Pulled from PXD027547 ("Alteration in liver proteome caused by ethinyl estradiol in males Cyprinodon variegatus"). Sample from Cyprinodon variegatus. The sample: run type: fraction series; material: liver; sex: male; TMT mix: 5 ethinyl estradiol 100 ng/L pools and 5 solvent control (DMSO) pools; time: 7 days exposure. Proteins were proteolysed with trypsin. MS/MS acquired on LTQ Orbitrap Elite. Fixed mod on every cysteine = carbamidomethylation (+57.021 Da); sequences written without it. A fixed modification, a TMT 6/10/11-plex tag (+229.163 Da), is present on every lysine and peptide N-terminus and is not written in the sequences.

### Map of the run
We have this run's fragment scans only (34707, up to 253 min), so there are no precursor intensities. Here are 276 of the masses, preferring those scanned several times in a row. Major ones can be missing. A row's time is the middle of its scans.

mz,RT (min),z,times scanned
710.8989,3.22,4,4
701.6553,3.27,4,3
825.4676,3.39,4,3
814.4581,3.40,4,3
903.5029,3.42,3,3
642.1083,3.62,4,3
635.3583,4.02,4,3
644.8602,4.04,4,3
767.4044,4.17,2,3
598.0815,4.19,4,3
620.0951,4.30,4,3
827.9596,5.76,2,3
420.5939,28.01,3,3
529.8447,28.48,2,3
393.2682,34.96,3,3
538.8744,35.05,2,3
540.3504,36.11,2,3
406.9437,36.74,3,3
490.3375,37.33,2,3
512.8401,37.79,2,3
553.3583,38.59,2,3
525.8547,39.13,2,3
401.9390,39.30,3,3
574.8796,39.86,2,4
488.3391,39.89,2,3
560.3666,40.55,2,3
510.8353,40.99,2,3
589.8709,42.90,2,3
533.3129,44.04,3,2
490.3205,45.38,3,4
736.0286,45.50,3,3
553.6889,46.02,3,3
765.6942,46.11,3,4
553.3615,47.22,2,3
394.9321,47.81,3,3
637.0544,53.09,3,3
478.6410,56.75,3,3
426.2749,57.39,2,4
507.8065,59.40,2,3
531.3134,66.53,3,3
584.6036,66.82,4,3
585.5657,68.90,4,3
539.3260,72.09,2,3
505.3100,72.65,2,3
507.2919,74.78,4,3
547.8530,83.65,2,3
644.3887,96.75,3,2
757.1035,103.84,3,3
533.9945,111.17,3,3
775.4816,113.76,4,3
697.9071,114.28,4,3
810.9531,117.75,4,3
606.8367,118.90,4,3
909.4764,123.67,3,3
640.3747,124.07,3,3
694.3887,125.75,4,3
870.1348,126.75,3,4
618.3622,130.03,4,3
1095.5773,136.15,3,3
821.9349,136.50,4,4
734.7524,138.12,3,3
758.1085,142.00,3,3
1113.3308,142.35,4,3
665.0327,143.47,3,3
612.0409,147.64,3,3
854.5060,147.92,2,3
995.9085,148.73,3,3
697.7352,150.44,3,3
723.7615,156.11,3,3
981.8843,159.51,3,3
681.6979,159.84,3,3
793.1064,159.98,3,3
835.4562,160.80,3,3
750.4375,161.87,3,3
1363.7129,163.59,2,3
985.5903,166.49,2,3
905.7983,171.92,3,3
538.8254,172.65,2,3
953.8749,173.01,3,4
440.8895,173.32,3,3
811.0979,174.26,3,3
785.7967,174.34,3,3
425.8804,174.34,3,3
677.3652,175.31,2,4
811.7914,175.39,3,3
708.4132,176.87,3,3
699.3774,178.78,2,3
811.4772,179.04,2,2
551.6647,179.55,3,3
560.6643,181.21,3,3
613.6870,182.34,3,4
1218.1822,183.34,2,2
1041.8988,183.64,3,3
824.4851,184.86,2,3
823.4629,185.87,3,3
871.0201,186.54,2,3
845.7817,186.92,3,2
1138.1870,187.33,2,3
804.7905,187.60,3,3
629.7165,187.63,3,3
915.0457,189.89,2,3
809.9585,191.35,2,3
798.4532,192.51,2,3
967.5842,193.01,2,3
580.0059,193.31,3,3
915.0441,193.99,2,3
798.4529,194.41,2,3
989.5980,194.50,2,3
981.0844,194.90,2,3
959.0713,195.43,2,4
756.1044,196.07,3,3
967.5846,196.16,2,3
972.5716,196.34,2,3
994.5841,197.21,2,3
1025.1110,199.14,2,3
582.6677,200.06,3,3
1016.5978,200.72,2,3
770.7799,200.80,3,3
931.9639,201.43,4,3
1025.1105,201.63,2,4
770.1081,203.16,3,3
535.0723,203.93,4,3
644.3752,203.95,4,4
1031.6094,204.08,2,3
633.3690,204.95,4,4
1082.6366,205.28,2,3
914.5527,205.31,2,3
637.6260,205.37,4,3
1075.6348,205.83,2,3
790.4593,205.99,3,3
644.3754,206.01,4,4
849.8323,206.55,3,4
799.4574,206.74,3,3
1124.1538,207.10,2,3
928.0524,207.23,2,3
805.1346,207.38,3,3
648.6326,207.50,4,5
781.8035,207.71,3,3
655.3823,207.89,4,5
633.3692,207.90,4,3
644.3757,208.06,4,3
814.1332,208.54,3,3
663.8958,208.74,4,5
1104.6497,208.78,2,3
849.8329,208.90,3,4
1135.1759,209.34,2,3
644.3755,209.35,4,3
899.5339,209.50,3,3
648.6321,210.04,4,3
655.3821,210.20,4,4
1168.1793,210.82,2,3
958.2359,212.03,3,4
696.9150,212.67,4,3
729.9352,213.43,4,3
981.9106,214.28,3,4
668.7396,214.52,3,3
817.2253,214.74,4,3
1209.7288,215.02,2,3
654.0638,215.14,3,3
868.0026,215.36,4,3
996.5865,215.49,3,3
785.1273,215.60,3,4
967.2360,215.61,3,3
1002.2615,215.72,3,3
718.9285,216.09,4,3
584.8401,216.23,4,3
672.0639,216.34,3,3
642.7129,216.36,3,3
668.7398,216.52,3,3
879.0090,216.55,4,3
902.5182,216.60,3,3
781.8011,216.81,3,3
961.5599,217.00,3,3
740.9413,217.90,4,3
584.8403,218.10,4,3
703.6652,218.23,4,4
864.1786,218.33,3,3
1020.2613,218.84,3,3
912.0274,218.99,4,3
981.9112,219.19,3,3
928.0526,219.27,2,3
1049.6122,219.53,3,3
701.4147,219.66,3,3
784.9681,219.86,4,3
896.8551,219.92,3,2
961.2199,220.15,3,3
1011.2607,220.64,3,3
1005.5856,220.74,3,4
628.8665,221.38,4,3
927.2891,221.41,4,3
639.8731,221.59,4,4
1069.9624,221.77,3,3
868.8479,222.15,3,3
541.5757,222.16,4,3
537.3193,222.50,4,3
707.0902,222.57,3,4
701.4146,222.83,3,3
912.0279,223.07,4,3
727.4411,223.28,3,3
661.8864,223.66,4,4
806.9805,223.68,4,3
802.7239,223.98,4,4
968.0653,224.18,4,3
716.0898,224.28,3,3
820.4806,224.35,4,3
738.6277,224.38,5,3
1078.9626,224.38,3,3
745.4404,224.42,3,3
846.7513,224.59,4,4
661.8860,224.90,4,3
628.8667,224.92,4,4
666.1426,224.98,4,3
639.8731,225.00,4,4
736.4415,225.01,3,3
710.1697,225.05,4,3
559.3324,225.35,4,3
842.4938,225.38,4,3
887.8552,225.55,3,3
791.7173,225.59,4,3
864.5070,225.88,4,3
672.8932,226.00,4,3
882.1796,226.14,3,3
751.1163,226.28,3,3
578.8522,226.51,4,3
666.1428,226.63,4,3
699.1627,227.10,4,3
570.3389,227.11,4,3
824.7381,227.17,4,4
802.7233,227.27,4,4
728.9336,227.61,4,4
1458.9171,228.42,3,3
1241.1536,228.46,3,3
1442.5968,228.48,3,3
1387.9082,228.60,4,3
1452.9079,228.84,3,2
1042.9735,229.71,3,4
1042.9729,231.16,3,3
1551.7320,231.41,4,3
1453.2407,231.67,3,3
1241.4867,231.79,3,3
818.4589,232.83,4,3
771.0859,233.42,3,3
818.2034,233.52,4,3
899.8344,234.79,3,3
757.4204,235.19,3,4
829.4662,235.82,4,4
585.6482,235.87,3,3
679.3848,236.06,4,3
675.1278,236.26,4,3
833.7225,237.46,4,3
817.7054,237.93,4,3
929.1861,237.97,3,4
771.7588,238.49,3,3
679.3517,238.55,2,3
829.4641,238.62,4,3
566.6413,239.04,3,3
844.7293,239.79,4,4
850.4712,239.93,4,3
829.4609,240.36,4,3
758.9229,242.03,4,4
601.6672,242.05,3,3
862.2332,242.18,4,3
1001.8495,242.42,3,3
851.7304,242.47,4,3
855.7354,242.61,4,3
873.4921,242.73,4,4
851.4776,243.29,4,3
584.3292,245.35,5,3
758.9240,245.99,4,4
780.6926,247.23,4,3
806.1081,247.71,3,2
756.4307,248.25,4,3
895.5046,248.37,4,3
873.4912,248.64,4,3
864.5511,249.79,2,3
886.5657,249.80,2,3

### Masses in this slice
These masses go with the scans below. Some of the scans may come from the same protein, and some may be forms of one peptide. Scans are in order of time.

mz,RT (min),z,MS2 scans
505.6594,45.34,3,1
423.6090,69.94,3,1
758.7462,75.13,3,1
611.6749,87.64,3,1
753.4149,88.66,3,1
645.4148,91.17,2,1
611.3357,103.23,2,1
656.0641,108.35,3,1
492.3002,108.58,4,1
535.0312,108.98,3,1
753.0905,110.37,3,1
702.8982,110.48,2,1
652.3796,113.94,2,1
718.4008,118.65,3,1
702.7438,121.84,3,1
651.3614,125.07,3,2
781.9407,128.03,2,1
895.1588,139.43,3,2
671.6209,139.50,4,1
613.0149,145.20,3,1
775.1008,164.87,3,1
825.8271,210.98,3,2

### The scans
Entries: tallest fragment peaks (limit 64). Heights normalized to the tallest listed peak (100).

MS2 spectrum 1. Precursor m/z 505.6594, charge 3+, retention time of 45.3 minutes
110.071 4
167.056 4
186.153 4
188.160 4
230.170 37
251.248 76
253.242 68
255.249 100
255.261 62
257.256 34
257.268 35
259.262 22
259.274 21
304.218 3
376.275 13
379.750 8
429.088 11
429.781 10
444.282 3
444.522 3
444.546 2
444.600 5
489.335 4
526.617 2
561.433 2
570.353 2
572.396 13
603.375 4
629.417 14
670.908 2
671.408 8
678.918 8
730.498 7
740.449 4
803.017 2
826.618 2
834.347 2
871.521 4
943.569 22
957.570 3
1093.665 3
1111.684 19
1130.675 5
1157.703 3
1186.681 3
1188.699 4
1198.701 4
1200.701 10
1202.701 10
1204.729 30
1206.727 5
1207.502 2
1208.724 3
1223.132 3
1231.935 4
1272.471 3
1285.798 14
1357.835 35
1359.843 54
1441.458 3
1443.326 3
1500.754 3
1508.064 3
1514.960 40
Top hit: GKNQGPVK
Confidence: medium, 75%
Runners-up: none found
Protein: RNA binding motif protein 4.3 (A0A3Q2CN38), if the peptide is right
Interpreted peaks: [(376.28, "y1"), (572.40, "y3"), (629.42, "y4"), (871.52, "y6"), (379.75, "b3 2+"), (943.57, "b5"), (570.35, "b7 2+"), (740.45, "y5-NH3"), (730.50, "a3"), (1514.96, "p"), (230.17, "intact tag")]

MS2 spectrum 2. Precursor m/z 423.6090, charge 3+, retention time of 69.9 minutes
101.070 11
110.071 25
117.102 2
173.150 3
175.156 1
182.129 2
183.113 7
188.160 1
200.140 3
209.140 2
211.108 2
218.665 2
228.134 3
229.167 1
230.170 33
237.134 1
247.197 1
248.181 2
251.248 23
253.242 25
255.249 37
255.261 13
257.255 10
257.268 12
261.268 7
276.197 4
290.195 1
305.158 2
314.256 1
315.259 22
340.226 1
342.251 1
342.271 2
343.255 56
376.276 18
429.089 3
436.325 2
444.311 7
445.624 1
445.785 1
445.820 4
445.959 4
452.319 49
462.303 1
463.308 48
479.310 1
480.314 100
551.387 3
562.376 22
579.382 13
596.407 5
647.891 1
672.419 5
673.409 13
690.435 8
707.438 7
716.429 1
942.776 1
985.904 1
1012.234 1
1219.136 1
Top hit: IHVQVSK
Confidence: high, 99%
Runners-up: none found
Protein: RNA binding motif protein 4.3 (A0A3Q2CN38)
Interpreted peaks: [(376.28, "y1"), (463.31, "y2"), (562.38, "y3"), (690.44, "y4"), (343.26, "b1"), (480.31, "b2"), (579.38, "b3"), (290.20, "b3 2+"), (707.44, "b4"), (672.42, "y4-H2O"), (673.41, "y4-NH3"), (462.30, "b2-H2O"), (315.26, "a1"), (452.32, "a2"), (551.39, "a3"), (200.14, "internal VQ-CO"), (209.14, "internal HV-CO"), (228.13, "internal VQ"), (237.13, "internal HV"), (101.07, "Q immonium"), (110.07, "H immonium"), (230.17, "intact tag")]

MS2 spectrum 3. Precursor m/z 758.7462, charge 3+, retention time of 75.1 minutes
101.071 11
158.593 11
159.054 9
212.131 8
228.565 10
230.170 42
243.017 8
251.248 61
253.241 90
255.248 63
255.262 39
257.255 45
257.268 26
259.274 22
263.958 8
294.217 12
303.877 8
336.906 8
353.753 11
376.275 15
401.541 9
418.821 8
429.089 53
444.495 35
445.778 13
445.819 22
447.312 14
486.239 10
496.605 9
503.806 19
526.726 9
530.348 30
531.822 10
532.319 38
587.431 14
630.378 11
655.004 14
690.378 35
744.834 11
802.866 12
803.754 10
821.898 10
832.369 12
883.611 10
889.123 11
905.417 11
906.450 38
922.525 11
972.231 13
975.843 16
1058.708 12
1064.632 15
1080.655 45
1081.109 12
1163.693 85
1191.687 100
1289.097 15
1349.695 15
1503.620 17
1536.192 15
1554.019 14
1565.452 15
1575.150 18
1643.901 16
Top hit: KFAGGSGQISECM[Oxidation]AK
Confidence: fairly high, 90%
Runners-up: none found
Protein: Amine oxidase (A0A3Q2DHG4)
Interpreted peaks: [(376.28, "y1"), (447.31, "y2"), (587.43, "b1"), (294.22, "b1 2+"), (503.81, "b6 2+"), (532.32, "b7 2+"), (1191.69, "b8"), (530.35, "y3-CH4SO"), (690.38, "y4-CH4SO"), (906.45, "y6-CH4SO"), (1163.69, "a8"), (101.07, "Q immonium"), (230.17, "intact tag")]

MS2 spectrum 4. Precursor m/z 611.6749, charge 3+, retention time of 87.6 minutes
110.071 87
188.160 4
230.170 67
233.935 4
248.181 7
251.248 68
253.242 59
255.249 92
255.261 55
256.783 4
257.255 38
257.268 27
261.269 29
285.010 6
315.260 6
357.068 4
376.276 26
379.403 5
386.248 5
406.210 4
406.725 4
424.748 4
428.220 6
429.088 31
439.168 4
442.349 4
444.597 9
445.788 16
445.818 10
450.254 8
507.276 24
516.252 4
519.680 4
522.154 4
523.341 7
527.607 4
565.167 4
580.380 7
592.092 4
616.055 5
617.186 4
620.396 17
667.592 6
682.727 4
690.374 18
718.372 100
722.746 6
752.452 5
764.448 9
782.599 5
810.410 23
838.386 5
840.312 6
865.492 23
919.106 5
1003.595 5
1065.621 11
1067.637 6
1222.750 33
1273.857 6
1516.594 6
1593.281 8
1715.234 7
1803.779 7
Top hit: YGGPNHITGSPFK
Confidence: high, 99%
Runners-up: none found
Protein: Filamin-B-like (A0A3Q2DPS8)
Interpreted peaks: [(376.28, "y1"), (523.34, "y2"), (620.40, "y3"), (764.45, "y5"), (865.49, "y6"), (450.25, "b2"), (507.28, "b3"), (718.37, "b5"), (428.22, "b6 2+"), (690.37, "a5"), (110.07, "H immonium"), (230.17, "intact tag")]

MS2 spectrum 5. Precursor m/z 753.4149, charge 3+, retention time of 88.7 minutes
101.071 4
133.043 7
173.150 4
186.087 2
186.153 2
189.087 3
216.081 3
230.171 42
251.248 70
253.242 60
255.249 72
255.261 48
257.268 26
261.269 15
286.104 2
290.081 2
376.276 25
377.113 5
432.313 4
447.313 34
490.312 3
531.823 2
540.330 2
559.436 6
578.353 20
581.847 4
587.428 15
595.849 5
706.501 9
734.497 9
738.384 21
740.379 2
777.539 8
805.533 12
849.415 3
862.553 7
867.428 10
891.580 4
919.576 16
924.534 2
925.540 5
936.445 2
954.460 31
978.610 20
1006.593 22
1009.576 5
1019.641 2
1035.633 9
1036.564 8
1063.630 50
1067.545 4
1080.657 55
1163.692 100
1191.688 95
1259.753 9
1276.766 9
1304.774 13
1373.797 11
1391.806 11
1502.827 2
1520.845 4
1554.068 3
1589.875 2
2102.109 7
Against scan 3, this peptide measures about 15.99 Da lighter. The peaks in common include scan 3's b1, b8, y1 and y2.
Top hit: KFAGGSGQISECMAK
Confidence: high, 99%
Runners-up: none found
Protein: Amine oxidase (A0A3Q2DHG4)
Interpreted peaks: [(376.28, "y1"), (447.31, "y2"), (578.35, "y3"), (738.38, "y4"), (867.43, "y5"), (954.46, "y6"), (1067.55, "y7"), (587.43, "b1"), (734.50, "b2"), (805.53, "b3"), (862.55, "b4"), (919.58, "b5"), (1063.63, "b7"), (1191.69, "b8"), (1304.77, "b9"), (1391.81, "b10"), (1520.85, "b11"), (849.42, "y5-H2O"), (936.45, "y6-H2O"), (1373.80, "b10-H2O"), (1502.83, "b11-H2O"), (559.44, "a1"), (706.50, "a2"), (777.54, "a3"), (891.58, "a5"), (1035.63, "a7"), (1163.69, "a8"), (186.09, "internal GQ"), (290.08, "internal EC"), (377.11, "internal SEC"), (101.07, "Q immonium"), (133.04, "C(cam) immonium"), (230.17, "intact tag")]

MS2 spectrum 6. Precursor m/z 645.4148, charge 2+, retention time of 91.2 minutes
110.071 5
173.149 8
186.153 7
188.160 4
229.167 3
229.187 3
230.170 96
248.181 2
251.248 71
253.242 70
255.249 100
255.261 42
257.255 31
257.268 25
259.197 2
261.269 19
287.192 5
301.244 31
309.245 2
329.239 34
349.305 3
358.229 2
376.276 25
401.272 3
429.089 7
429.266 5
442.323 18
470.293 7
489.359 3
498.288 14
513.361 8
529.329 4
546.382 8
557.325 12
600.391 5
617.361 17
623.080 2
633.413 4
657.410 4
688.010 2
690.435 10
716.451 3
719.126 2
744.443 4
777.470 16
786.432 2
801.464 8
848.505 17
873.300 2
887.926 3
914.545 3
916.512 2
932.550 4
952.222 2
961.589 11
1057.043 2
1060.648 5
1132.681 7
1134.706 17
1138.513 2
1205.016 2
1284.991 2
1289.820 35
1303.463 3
Top hit: VLASGSGLK
Confidence: high, 99%
Runners-up: none found
Protein: Filamin-B-like (A0A3Q2DPS8)
Interpreted peaks: [(376.28, "y1"), (489.36, "y2"), (546.38, "y3"), (633.41, "y4"), (690.44, "y5"), (777.47, "y6"), (848.51, "y7"), (961.59, "y8"), (329.24, "b1"), (442.32, "b2"), (513.36, "b3"), (600.39, "b4"), (657.41, "b5"), (744.44, "b6"), (801.46, "b7"), (914.55, "b8"), (301.24, "a1"), (716.45, "a6"), (1289.82, "p"), (230.17, "intact tag")]

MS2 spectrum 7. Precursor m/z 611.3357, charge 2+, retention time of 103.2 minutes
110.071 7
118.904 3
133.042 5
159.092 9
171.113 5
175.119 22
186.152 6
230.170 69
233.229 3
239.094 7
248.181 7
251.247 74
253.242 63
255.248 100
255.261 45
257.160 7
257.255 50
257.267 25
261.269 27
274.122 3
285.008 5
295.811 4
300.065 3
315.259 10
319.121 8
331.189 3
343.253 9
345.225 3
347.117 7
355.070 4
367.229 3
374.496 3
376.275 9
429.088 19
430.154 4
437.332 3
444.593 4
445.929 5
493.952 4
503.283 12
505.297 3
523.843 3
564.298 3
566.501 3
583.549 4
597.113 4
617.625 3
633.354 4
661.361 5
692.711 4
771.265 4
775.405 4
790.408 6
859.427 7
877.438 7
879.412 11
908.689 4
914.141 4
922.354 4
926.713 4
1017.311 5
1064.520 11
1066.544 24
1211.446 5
Top hit: ICWTSAVR
Confidence: fairly high, 90%
Runners-up: none found
Protein: Amine oxidase (A0A3Q2DHG4)
Interpreted peaks: [(175.12, "y1"), (345.23, "y3"), (879.41, "y7"), (343.25, "b1"), (503.28, "b2"), (790.41, "b4"), (877.44, "b5"), (257.16, "y2-NH3"), (859.43, "b5-H2O"), (315.26, "a1"), (661.36, "a3"), (133.04, "C(cam) immonium"), (159.09, "W immonium"), (230.17, "intact tag")]

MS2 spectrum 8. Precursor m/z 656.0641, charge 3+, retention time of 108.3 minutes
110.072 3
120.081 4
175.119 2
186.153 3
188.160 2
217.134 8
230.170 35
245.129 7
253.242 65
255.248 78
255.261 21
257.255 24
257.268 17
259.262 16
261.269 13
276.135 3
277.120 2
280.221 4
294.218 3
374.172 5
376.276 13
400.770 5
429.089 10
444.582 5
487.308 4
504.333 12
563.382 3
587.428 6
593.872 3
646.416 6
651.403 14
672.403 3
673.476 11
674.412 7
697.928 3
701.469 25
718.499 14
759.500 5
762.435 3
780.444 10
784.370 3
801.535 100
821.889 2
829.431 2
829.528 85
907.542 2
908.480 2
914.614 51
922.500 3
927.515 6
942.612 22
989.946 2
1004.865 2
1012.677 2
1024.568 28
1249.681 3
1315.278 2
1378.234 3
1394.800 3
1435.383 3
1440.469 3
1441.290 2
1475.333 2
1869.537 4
Top hit: KNQIPFEFQK
Confidence: high, 99%
Runners-up: none found
Protein: Glutathione S-transferase theta 1b (A0A3Q2CSC1)
Interpreted peaks: [(376.28, "y1"), (504.33, "y2"), (651.40, "y3"), (780.44, "y4"), (927.52, "y5"), (1024.57, "y6"), (587.43, "b1"), (294.22, "b1 2+"), (701.47, "b2"), (829.53, "b3"), (942.61, "b4"), (593.87, "b6 2+"), (487.31, "y2-NH3"), (762.44, "y4-H2O"), (673.48, "a2"), (801.54, "a3"), (914.61, "a4"), (217.13, "internal PF-CO"), (245.13, "internal PF"), (276.14, "internal FQ"), (277.12, "internal FE"), (374.17, "internal PFE"), (120.08, "F immonium"), (230.17, "intact tag")]

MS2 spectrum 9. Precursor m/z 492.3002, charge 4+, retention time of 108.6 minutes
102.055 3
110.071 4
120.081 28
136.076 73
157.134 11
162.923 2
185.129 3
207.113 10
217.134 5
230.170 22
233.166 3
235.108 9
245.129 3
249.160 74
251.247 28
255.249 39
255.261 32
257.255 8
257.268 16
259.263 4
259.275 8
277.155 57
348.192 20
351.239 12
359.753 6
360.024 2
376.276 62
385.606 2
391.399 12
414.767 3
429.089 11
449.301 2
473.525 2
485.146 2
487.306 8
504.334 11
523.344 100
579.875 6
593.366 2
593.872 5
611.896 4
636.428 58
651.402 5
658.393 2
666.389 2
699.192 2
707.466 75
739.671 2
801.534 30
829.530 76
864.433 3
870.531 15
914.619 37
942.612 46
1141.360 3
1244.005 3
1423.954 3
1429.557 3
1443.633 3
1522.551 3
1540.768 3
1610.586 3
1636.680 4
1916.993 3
Same neutral mass as scan 8, at another charge and at about the same time. Recurring here: that scan's b3, b4, b6 2+, y1, y2 and y3.
Top hit: KNQIPFEFQK
Confidence: high, 99%
Runners-up: none found
Protein: Glutathione S-transferase theta 1b (A0A3Q2CSC1)
Interpreted peaks: [(376.28, "y1"), (504.33, "y2"), (651.40, "y3"), (351.24, "b2 2+"), (829.53, "b3"), (942.61, "b4"), (593.87, "b6 2+"), (658.39, "b7 2+"), (487.31, "y2-NH3"), (801.53, "a3"), (914.62, "a4"), (102.06, "E immonium"), (120.08, "F immonium"), (230.17, "intact tag")]

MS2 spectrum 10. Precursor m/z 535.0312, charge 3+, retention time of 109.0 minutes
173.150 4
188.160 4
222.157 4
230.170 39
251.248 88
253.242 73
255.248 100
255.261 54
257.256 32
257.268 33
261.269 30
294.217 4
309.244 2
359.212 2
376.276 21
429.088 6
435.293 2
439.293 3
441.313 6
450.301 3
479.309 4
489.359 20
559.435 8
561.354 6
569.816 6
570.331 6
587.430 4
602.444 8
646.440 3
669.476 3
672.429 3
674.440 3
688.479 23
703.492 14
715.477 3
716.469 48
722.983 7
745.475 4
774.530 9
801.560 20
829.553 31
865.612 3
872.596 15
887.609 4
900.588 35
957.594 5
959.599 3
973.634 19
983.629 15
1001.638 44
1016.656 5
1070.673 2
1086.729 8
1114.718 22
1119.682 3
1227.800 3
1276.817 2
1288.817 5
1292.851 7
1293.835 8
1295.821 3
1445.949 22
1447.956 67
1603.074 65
Top hit: KELATLLK
Confidence: low, 50%
Runners-up: KELATILK, low, 50%
I/L variants: identical fragment masses.
Protein: VLIG-type G domain-containing protein (A0A3Q2D8I7)
Interpreted peaks (first sequence): [(376.28, "y1"), (489.36, "y2"), (602.44, "y3"), (703.49, "y4"), (774.53, "y5"), (887.61, "y6"), (1016.66, "y7"), (587.43, "b1"), (294.22, "b1 2+"), (716.47, "b2"), (829.55, "b3"), (900.59, "b4"), (1001.64, "b5"), (1114.72, "b6"), (1227.80, "b7"), (983.63, "b5-H2O"), (559.44, "a1"), (688.48, "a2"), (801.56, "a3"), (872.60, "a4"), (1086.73, "a6"), (1603.07, "p"), (230.17, "intact tag")]

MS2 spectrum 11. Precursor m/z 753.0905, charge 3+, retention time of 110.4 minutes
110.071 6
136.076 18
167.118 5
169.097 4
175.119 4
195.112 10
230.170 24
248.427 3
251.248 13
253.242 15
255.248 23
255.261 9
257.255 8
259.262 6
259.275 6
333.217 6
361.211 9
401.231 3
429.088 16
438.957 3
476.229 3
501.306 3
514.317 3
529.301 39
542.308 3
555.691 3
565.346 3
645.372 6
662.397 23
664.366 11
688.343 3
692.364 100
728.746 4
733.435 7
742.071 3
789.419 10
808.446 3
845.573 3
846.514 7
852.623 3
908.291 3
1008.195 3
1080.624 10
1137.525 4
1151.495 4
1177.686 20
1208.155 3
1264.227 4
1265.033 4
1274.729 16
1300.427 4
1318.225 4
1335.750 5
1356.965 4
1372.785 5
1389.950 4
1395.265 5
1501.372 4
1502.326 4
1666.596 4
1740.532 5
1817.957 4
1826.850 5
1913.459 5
Top hit: MPAYPPPPPPHLAPPPPVR
Confidence: high, 99%
Runners-up: none found
Protein: RNA binding motif protein 4.3 (A0A3Q2CN38)
Interpreted peaks: [(175.12, "y1"), (565.35, "y5"), (662.40, "y6"), (733.44, "y7"), (846.51, "y8"), (1080.62, "y10"), (1177.69, "y11"), (1274.73, "y12"), (361.21, "b1"), (529.30, "b3"), (692.36, "b4"), (789.42, "b5"), (645.37, "y6-NH3"), (333.22, "a1"), (501.31, "a3"), (664.37, "a4"), (167.12, "internal PP-CO"), (169.10, "internal PA"), (195.11, "internal PP"), (542.31, "internal PPPHL"), (110.07, "H immonium"), (136.08, "Y immonium"), (230.17, "intact tag")]

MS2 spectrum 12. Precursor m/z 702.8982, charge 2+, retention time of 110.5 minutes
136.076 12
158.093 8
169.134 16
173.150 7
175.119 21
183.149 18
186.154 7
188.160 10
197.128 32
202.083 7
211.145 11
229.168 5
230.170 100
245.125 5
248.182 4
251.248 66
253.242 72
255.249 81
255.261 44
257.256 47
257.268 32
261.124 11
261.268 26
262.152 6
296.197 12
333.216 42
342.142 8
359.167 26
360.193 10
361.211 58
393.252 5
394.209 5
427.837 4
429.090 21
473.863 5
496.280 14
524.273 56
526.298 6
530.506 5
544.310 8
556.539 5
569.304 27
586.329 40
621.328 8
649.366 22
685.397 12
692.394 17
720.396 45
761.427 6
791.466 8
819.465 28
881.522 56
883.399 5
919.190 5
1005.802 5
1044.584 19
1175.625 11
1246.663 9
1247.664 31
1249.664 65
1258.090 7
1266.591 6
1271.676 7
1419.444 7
Top hit: MYPVVPINSR
Confidence: high, 99%
Runners-up: none found
Protein: Cytochrome P450 family 27 subfamily A member 1 (A0A3Q2DJ12)
Interpreted peaks: [(175.12, "y1"), (262.15, "y2"), (586.33, "y5"), (685.40, "y6"), (881.52, "y8"), (1044.58, "y9"), (361.21, "b1"), (524.27, "b2"), (621.33, "b3"), (720.40, "b4"), (819.47, "b5"), (158.09, "y1-NH3"), (245.13, "y2-NH3"), (359.17, "y3-NH3"), (569.30, "y5-NH3"), (333.22, "a1"), (496.28, "a2"), (791.47, "a5"), (296.20, "internal PVV"), (360.19, "internal YPV"), (393.25, "internal PVVP"), (136.08, "Y immonium"), (230.17, "intact tag")]

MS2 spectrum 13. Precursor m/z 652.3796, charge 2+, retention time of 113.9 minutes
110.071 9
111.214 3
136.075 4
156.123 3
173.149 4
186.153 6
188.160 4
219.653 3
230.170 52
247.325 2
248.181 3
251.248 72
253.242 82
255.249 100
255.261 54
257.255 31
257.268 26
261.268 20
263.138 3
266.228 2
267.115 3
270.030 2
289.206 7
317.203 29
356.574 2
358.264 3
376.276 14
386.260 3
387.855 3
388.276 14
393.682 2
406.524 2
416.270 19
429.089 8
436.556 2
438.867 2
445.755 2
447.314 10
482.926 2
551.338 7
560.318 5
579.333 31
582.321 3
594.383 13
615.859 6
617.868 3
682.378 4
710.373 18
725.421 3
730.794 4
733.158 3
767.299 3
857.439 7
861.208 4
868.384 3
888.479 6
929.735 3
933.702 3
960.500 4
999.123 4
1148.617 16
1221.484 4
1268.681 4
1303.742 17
Top hit: SVYMFAK
Confidence: high, 99%
Runners-up: none found
Protein: Glutathione S-transferase theta 1b (A0A3Q2CSC1)
Interpreted peaks: [(376.28, "y1"), (447.31, "y2"), (594.38, "y3"), (725.42, "y4"), (888.48, "y5"), (317.20, "b1"), (416.27, "b2"), (579.33, "b3"), (710.37, "b4"), (857.44, "b5"), (358.26, "y1-H2O"), (289.21, "a1"), (388.28, "a2"), (551.34, "a3"), (682.38, "a4"), (1303.74, "p"), (136.08, "Y immonium"), (230.17, "intact tag")]

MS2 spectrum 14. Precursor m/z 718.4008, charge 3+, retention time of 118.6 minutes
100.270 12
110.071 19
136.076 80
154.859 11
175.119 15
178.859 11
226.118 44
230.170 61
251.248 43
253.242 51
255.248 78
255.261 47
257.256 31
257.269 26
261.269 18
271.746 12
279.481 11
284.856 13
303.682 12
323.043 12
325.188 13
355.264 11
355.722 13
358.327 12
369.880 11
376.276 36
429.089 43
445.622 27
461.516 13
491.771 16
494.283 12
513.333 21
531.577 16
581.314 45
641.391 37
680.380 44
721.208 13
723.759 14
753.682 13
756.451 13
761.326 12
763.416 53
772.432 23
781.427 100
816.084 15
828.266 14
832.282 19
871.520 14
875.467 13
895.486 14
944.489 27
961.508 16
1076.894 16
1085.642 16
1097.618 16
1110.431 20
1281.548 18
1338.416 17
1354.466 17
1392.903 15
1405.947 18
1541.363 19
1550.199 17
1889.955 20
Top hit: TYSVTYIPQVMGAHK
Confidence: high, 99%
Runners-up: none found
Protein: Filamin-B-like (A0A3Q2DPS8)
Interpreted peaks: [(376.28, "y1"), (513.33, "y2"), (641.39, "y4"), (772.43, "y5"), (494.28, "b2"), (581.31, "b3"), (680.38, "b4"), (781.43, "b5"), (944.49, "b6"), (491.77, "y7-NH3 2+"), (763.42, "b5-H2O"), (325.19, "internal PQV"), (110.07, "H immonium"), (136.08, "Y immonium"), (230.17, "intact tag")]

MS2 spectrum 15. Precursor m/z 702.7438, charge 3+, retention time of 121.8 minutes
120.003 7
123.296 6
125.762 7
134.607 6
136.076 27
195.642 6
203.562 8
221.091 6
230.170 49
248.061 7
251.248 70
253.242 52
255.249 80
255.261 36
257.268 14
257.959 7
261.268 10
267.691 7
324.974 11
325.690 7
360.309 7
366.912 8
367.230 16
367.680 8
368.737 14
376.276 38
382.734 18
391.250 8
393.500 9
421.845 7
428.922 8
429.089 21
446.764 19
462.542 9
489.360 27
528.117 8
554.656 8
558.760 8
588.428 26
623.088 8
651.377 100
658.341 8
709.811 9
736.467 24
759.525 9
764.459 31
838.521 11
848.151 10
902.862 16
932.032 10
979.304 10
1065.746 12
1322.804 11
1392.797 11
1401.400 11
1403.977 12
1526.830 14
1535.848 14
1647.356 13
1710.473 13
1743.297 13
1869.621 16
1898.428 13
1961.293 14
Top hit: HLGNLQYNVSYVLK
Confidence: high, 99%
Runners-up: none found
Protein: Filamin-B-like (A0A3Q2DPS8)
Interpreted peaks: [(376.28, "y1"), (489.36, "y2"), (588.43, "y3"), (838.52, "y5"), (367.23, "b1"), (651.38, "b4"), (764.46, "b5"), (382.73, "b5 2+"), (446.76, "b6 2+"), (736.47, "a5"), (136.08, "Y immonium"), (230.17, "intact tag")]

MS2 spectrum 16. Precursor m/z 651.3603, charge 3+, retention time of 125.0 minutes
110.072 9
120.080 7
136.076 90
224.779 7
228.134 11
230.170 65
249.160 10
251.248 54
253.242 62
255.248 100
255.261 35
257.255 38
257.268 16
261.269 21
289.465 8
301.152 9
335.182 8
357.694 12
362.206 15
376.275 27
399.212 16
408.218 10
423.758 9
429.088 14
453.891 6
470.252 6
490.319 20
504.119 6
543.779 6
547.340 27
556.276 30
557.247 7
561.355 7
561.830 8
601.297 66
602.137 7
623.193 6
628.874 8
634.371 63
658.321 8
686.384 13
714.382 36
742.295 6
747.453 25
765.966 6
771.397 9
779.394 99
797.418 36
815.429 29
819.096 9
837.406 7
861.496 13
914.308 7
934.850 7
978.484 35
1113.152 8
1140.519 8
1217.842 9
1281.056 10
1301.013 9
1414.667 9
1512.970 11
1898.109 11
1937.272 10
Top hit: CPNLTYLNLSGNK
Confidence: high, 99%
Runners-up: none found
Protein: Acidic leucine-rich nuclear phosphoprotein 32 family member (A0A3Q2DMZ2)
Interpreted peaks: [(376.28, "y1"), (490.32, "y2"), (547.34, "y3"), (634.37, "y4"), (747.45, "y5"), (861.50, "y6"), (601.30, "b3"), (714.38, "b4"), (815.43, "b5"), (978.48, "b6"), (797.42, "b5-H2O"), (362.21, "a1"), (686.38, "a4"), (136.08, "Y immonium"), (230.17, "intact tag")]

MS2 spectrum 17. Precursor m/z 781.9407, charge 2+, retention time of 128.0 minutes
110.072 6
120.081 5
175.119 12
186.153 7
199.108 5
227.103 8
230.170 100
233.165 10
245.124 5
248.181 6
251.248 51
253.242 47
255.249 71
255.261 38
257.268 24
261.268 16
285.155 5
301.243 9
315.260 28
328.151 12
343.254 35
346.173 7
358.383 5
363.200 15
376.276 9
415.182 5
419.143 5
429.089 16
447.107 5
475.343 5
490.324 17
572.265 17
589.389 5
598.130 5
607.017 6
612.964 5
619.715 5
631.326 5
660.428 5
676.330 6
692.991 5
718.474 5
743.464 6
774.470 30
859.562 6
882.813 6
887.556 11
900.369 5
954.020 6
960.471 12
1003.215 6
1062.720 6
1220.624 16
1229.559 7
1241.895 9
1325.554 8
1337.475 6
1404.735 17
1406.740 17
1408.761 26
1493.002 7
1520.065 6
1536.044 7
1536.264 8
Top hit: IFIGNLSPETSR
Confidence: high, 99%
Runners-up: none found
Protein: RNA binding motif protein 4.3 (A0A3Q2CN38)
Interpreted peaks: [(175.12, "y1"), (363.20, "y3"), (676.33, "y6"), (960.47, "y9"), (1220.62, "y11"), (343.25, "b1"), (490.32, "b2"), (660.43, "b4"), (774.47, "b5"), (887.56, "b6"), (245.12, "y2-NH3"), (346.17, "y3-NH3"), (572.27, "y5-NH3"), (315.26, "a1"), (859.56, "a6"), (285.16, "internal IGN"), (328.15, "internal PET"), (415.18, "internal SPET"), (120.08, "F immonium"), (230.17, "intact tag")]

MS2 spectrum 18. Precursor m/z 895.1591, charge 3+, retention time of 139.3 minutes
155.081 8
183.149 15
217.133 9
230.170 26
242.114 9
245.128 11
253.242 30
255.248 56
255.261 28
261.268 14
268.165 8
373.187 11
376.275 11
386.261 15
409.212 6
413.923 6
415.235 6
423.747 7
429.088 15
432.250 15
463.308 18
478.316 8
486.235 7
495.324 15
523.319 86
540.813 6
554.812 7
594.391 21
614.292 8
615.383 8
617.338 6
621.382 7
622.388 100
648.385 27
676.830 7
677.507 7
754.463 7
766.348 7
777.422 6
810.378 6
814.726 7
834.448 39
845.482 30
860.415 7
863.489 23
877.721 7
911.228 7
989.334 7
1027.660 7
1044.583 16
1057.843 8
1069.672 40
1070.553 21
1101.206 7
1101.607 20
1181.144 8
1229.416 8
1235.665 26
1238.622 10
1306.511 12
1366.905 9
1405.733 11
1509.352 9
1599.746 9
Top hit: GVHVPGSPFQFTVGPLGEGGASK
Confidence: high, 99%
Runners-up: none found
Protein: Filamin-B-like (A0A3Q2DPS8)
Interpreted peaks: [(376.28, "y1"), (463.31, "y2"), (648.39, "y5"), (777.42, "y6"), (834.45, "y7"), (1044.58, "y9"), (1101.61, "y10"), (386.26, "b2"), (523.32, "b3"), (622.39, "b4"), (863.49, "b7"), (432.25, "b7 2+"), (1235.67, "b10"), (409.21, "y7-NH3 2+"), (845.48, "b7-H2O"), (495.32, "a3"), (594.39, "a4"), (155.08, "internal PG"), (217.13, "internal PF-CO"), (242.11, "internal PGS"), (245.13, "internal PF"), (268.17, "internal GPL"), (373.19, "internal PFQ"), (486.24, "internal PGSPF"), (614.29, "internal PGSPFQ"), (230.17, "intact tag")]

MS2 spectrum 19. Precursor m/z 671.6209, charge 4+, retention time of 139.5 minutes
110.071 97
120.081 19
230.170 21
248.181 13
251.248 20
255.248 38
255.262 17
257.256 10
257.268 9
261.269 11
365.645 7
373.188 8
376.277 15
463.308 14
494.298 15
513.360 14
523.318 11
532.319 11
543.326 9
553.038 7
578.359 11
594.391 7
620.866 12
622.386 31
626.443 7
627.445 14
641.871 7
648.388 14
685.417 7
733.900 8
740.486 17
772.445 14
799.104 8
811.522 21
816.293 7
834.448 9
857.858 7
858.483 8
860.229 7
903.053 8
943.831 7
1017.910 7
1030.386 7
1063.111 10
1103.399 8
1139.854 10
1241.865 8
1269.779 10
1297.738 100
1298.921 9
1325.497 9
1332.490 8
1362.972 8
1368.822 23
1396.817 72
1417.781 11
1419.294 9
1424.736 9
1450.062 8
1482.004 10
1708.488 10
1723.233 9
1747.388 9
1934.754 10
The same neutral mass as scan 18, at another charge and at about the same time. Shared peaks include that scan's b3, b4, y1, y2, y5 and y7.
Top hit: GVHVPGSPFQFTVGPLGEGGASK
Confidence: fairly high, 90%
Runners-up: none found
Protein: Filamin-B-like (A0A3Q2DPS8)
Interpreted peaks: [(376.28, "y1"), (463.31, "y2"), (648.39, "y5"), (834.45, "y7"), (523.32, "b3"), (622.39, "b4"), (594.39, "a4"), (373.19, "internal PFQ"), (110.07, "H immonium"), (120.08, "F immonium"), (230.17, "intact tag")]

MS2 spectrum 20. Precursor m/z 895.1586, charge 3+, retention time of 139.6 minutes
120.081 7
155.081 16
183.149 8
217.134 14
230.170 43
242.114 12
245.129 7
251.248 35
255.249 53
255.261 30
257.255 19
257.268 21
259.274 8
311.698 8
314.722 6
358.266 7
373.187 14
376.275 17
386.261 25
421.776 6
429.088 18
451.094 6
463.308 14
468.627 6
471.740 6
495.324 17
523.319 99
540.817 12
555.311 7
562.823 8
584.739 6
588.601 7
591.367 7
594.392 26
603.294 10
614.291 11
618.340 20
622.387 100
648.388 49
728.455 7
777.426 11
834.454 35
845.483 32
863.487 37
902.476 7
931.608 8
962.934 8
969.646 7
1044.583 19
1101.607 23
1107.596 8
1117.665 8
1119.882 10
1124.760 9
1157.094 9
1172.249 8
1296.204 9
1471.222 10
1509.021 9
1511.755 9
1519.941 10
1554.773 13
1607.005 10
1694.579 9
The same neutral mass as scan 19, at another charge and at about the same time. The peaks in common include that scan's b3, b4, y1, y2, y5 and y7.
Top hit: GVHVPGSPFQFTVGPLGEGGASK
Confidence: high, 99%
Runners-up: none found
Protein: Filamin-B-like (A0A3Q2DPS8)
Interpreted peaks: [(376.28, "y1"), (463.31, "y2"), (591.37, "y4"), (648.39, "y5"), (777.43, "y6"), (834.45, "y7"), (1044.58, "y9"), (1101.61, "y10"), (386.26, "b2"), (523.32, "b3"), (622.39, "b4"), (311.70, "b4 2+"), (863.49, "b7"), (618.34, "b10 2+"), (902.48, "y16-NH3 2+"), (845.48, "b7-H2O"), (358.27, "a2"), (495.32, "a3"), (594.39, "a4"), (155.08, "internal PG"), (217.13, "internal PF-CO"), (242.11, "internal PGS"), (245.13, "internal PF"), (373.19, "internal PFQ"), (614.29, "internal PGSPFQ"), (120.08, "F immonium"), (230.17, "intact tag")]

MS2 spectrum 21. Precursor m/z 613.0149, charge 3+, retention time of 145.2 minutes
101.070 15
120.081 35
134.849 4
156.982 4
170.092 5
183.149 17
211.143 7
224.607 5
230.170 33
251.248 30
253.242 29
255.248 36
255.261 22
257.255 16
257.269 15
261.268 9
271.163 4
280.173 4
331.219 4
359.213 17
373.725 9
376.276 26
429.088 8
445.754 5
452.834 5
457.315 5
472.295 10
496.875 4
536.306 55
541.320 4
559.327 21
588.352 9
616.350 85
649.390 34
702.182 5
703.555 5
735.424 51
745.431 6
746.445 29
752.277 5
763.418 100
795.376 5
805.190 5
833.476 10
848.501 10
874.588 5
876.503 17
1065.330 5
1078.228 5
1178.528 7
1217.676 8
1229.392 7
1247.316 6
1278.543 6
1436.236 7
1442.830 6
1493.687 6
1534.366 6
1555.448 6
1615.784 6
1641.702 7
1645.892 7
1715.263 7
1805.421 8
Top hit: ELSGFLQSPLCK
Confidence: high, 99%
Runners-up: none found
Protein: a variant or close relative of NACHT domain-containing protein (A0A3Q2DM04)
Interpreted peaks: [(376.28, "y1"), (536.31, "y2"), (649.39, "y3"), (746.45, "y4"), (373.73, "y4 2+"), (833.48, "y5"), (359.21, "b1"), (472.30, "b2"), (559.33, "b3"), (616.35, "b4"), (763.42, "b5"), (876.50, "b6"), (541.32, "b3-H2O"), (331.22, "a1"), (588.35, "a4"), (735.42, "a5"), (183.15, "internal PL-CO"), (211.14, "internal PL"), (101.07, "Q immonium"), (120.08, "F immonium"), (230.17, "intact tag")]

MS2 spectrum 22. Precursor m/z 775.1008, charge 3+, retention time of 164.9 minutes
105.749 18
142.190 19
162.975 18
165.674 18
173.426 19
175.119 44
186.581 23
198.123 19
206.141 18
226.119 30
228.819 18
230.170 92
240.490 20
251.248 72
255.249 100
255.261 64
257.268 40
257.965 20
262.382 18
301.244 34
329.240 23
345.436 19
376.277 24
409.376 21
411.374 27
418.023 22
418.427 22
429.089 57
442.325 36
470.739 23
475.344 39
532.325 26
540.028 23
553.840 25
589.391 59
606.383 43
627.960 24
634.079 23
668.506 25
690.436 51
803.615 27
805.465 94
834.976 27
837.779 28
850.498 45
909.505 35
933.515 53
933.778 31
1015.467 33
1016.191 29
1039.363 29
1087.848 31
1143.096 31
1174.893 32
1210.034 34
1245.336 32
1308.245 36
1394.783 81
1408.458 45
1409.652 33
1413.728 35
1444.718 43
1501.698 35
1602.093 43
Top hit: VLFTDQEVPQSPFMVK
Confidence: high, 99%
Runners-up: none found
Protein: Filamin-B-like (A0A3Q2DPS8)
Interpreted peaks: [(376.28, "y1"), (475.34, "y2"), (606.38, "y3"), (850.50, "y5"), (329.24, "b1"), (442.33, "b2"), (589.39, "b3"), (690.44, "b4"), (805.47, "b5"), (933.52, "b6"), (301.24, "a1"), (230.17, "intact tag")]

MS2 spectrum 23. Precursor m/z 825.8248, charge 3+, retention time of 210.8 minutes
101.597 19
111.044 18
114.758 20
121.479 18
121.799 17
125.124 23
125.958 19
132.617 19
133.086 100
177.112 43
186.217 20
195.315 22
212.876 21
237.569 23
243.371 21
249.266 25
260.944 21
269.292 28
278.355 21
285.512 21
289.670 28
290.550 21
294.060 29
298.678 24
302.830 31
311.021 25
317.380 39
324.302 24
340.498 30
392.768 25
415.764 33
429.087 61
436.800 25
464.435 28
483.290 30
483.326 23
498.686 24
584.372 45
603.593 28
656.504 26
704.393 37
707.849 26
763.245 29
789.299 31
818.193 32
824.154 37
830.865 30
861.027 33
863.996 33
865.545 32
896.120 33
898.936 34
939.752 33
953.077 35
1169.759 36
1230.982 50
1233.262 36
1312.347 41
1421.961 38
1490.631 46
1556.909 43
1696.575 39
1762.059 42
Top hit: DKPIRTVM[Oxidation]TEGVAGIGK
Confidence: very low, 30%
Runners-up: LHRLDLSENQIQGIPRK, very low, 5%
The evidence is split between these peptides.
Protein: a variant or close relative of NACHT domain-containing protein (A0A3Q2DM04), if the peptide is right
Interpreted peaks (first sequence): [(415.76, "y7 2+"), (704.39, "y12 2+"), (1169.76, "b6")]

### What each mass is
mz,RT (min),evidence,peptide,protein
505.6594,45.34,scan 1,GKNQGPVK (uncertain),"RNA binding motif protein 4.3 (A0A3Q2CN38), if the peptide is right"
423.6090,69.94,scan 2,IHVQVSK,RNA binding motif protein 4.3 (A0A3Q2CN38)
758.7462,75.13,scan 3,KFAGGSGQISECM[Oxidation]AK,Amine oxidase (A0A3Q2DHG4)
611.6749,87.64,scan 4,YGGPNHITGSPFK,Filamin-B-like (A0A3Q2DPS8)
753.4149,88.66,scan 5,KFAGGSGQISECMAK,Amine oxidase (A0A3Q2DHG4)
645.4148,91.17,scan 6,VLASGSGLK,Filamin-B-like (A0A3Q2DPS8)
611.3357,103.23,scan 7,ICWTSAVR,Amine oxidase (A0A3Q2DHG4)
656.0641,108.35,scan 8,KNQIPFEFQK,Glutathione S-transferase theta 1b (A0A3Q2CSC1)
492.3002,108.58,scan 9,KNQIPFEFQK,Glutathione S-transferase theta 1b (A0A3Q2CSC1)
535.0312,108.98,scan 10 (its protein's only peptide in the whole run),KELATLLK (I or L uncertain),VLIG-type G domain-containing protein (A0A3Q2D8I7) (rests on one peptide)
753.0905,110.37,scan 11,MPAYPPPPPPHLAPPPPVR,RNA binding motif protein 4.3 (A0A3Q2CN38)
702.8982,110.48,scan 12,MYPVVPINSR,Cytochrome P450 family 27 subfamily A member 1 (A0A3Q2DJ12)
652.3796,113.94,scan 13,SVYMFAK,Glutathione S-transferase theta 1b (A0A3Q2CSC1)
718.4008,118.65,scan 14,TYSVTYIPQVMGAHK,Filamin-B-like (A0A3Q2DPS8)
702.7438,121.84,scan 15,HLGNLQYNVSYVLK,Filamin-B-like (A0A3Q2DPS8)
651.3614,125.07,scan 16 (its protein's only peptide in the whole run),CPNLTYLNLSGNK,Acidic leucine-rich nuclear phosphoprotein 32 family member (A0A3Q2DMZ2) (rests on one peptide)
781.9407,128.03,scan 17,IFIGNLSPETSR,RNA binding motif protein 4.3 (A0A3Q2CN38)
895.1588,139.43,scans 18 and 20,GVHVPGSPFQFTVGPLGEGGASK,Filamin-B-like (A0A3Q2DPS8)
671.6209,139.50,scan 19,GVHVPGSPFQFTVGPLGEGGASK,Filamin-B-like (A0A3Q2DPS8)
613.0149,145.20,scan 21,ELSGFLQSPLCK,a variant or close relative of NACHT domain-containing protein (A0A3Q2DM04)
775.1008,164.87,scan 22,VLFTDQEVPQSPFMVK,Filamin-B-like (A0A3Q2DPS8)
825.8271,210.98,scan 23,DKPIRTVM[Oxidation]TEGVAGIGK (only a guess),"a variant or close relative of NACHT domain-containing protein (A0A3Q2DM04), if the peptide is right"

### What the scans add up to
- Scans 2, 11 and 17: 3 peptides of RNA binding motif protein 4.3 (A0A3Q2CN38). These scans cover residues 4-15, 140-146 and 187-205 of its 343 residues. Scan 1 may belong here too.
- Scans 3, 5 and 7: 2 peptides of Amine oxidase (A0A3Q2DHG4). These scans cover residues 135-142 and 189-203 of its 464 residues.
- Scans 4, 6, 14, 15, 18, 19, 20 and 22: 6 peptides of Filamin-B-like (A0A3Q2DPS8). These scans cover residues 313-327, 823-838, 1132-1140, 1959-1981, 2241-2253 and 2348-2361 of its 2387 residues.
- Scans 8, 9 and 13: 2 peptides of Glutathione S-transferase theta 1b (A0A3Q2CSC1). These scans cover residues 16-32 of its 185 residues.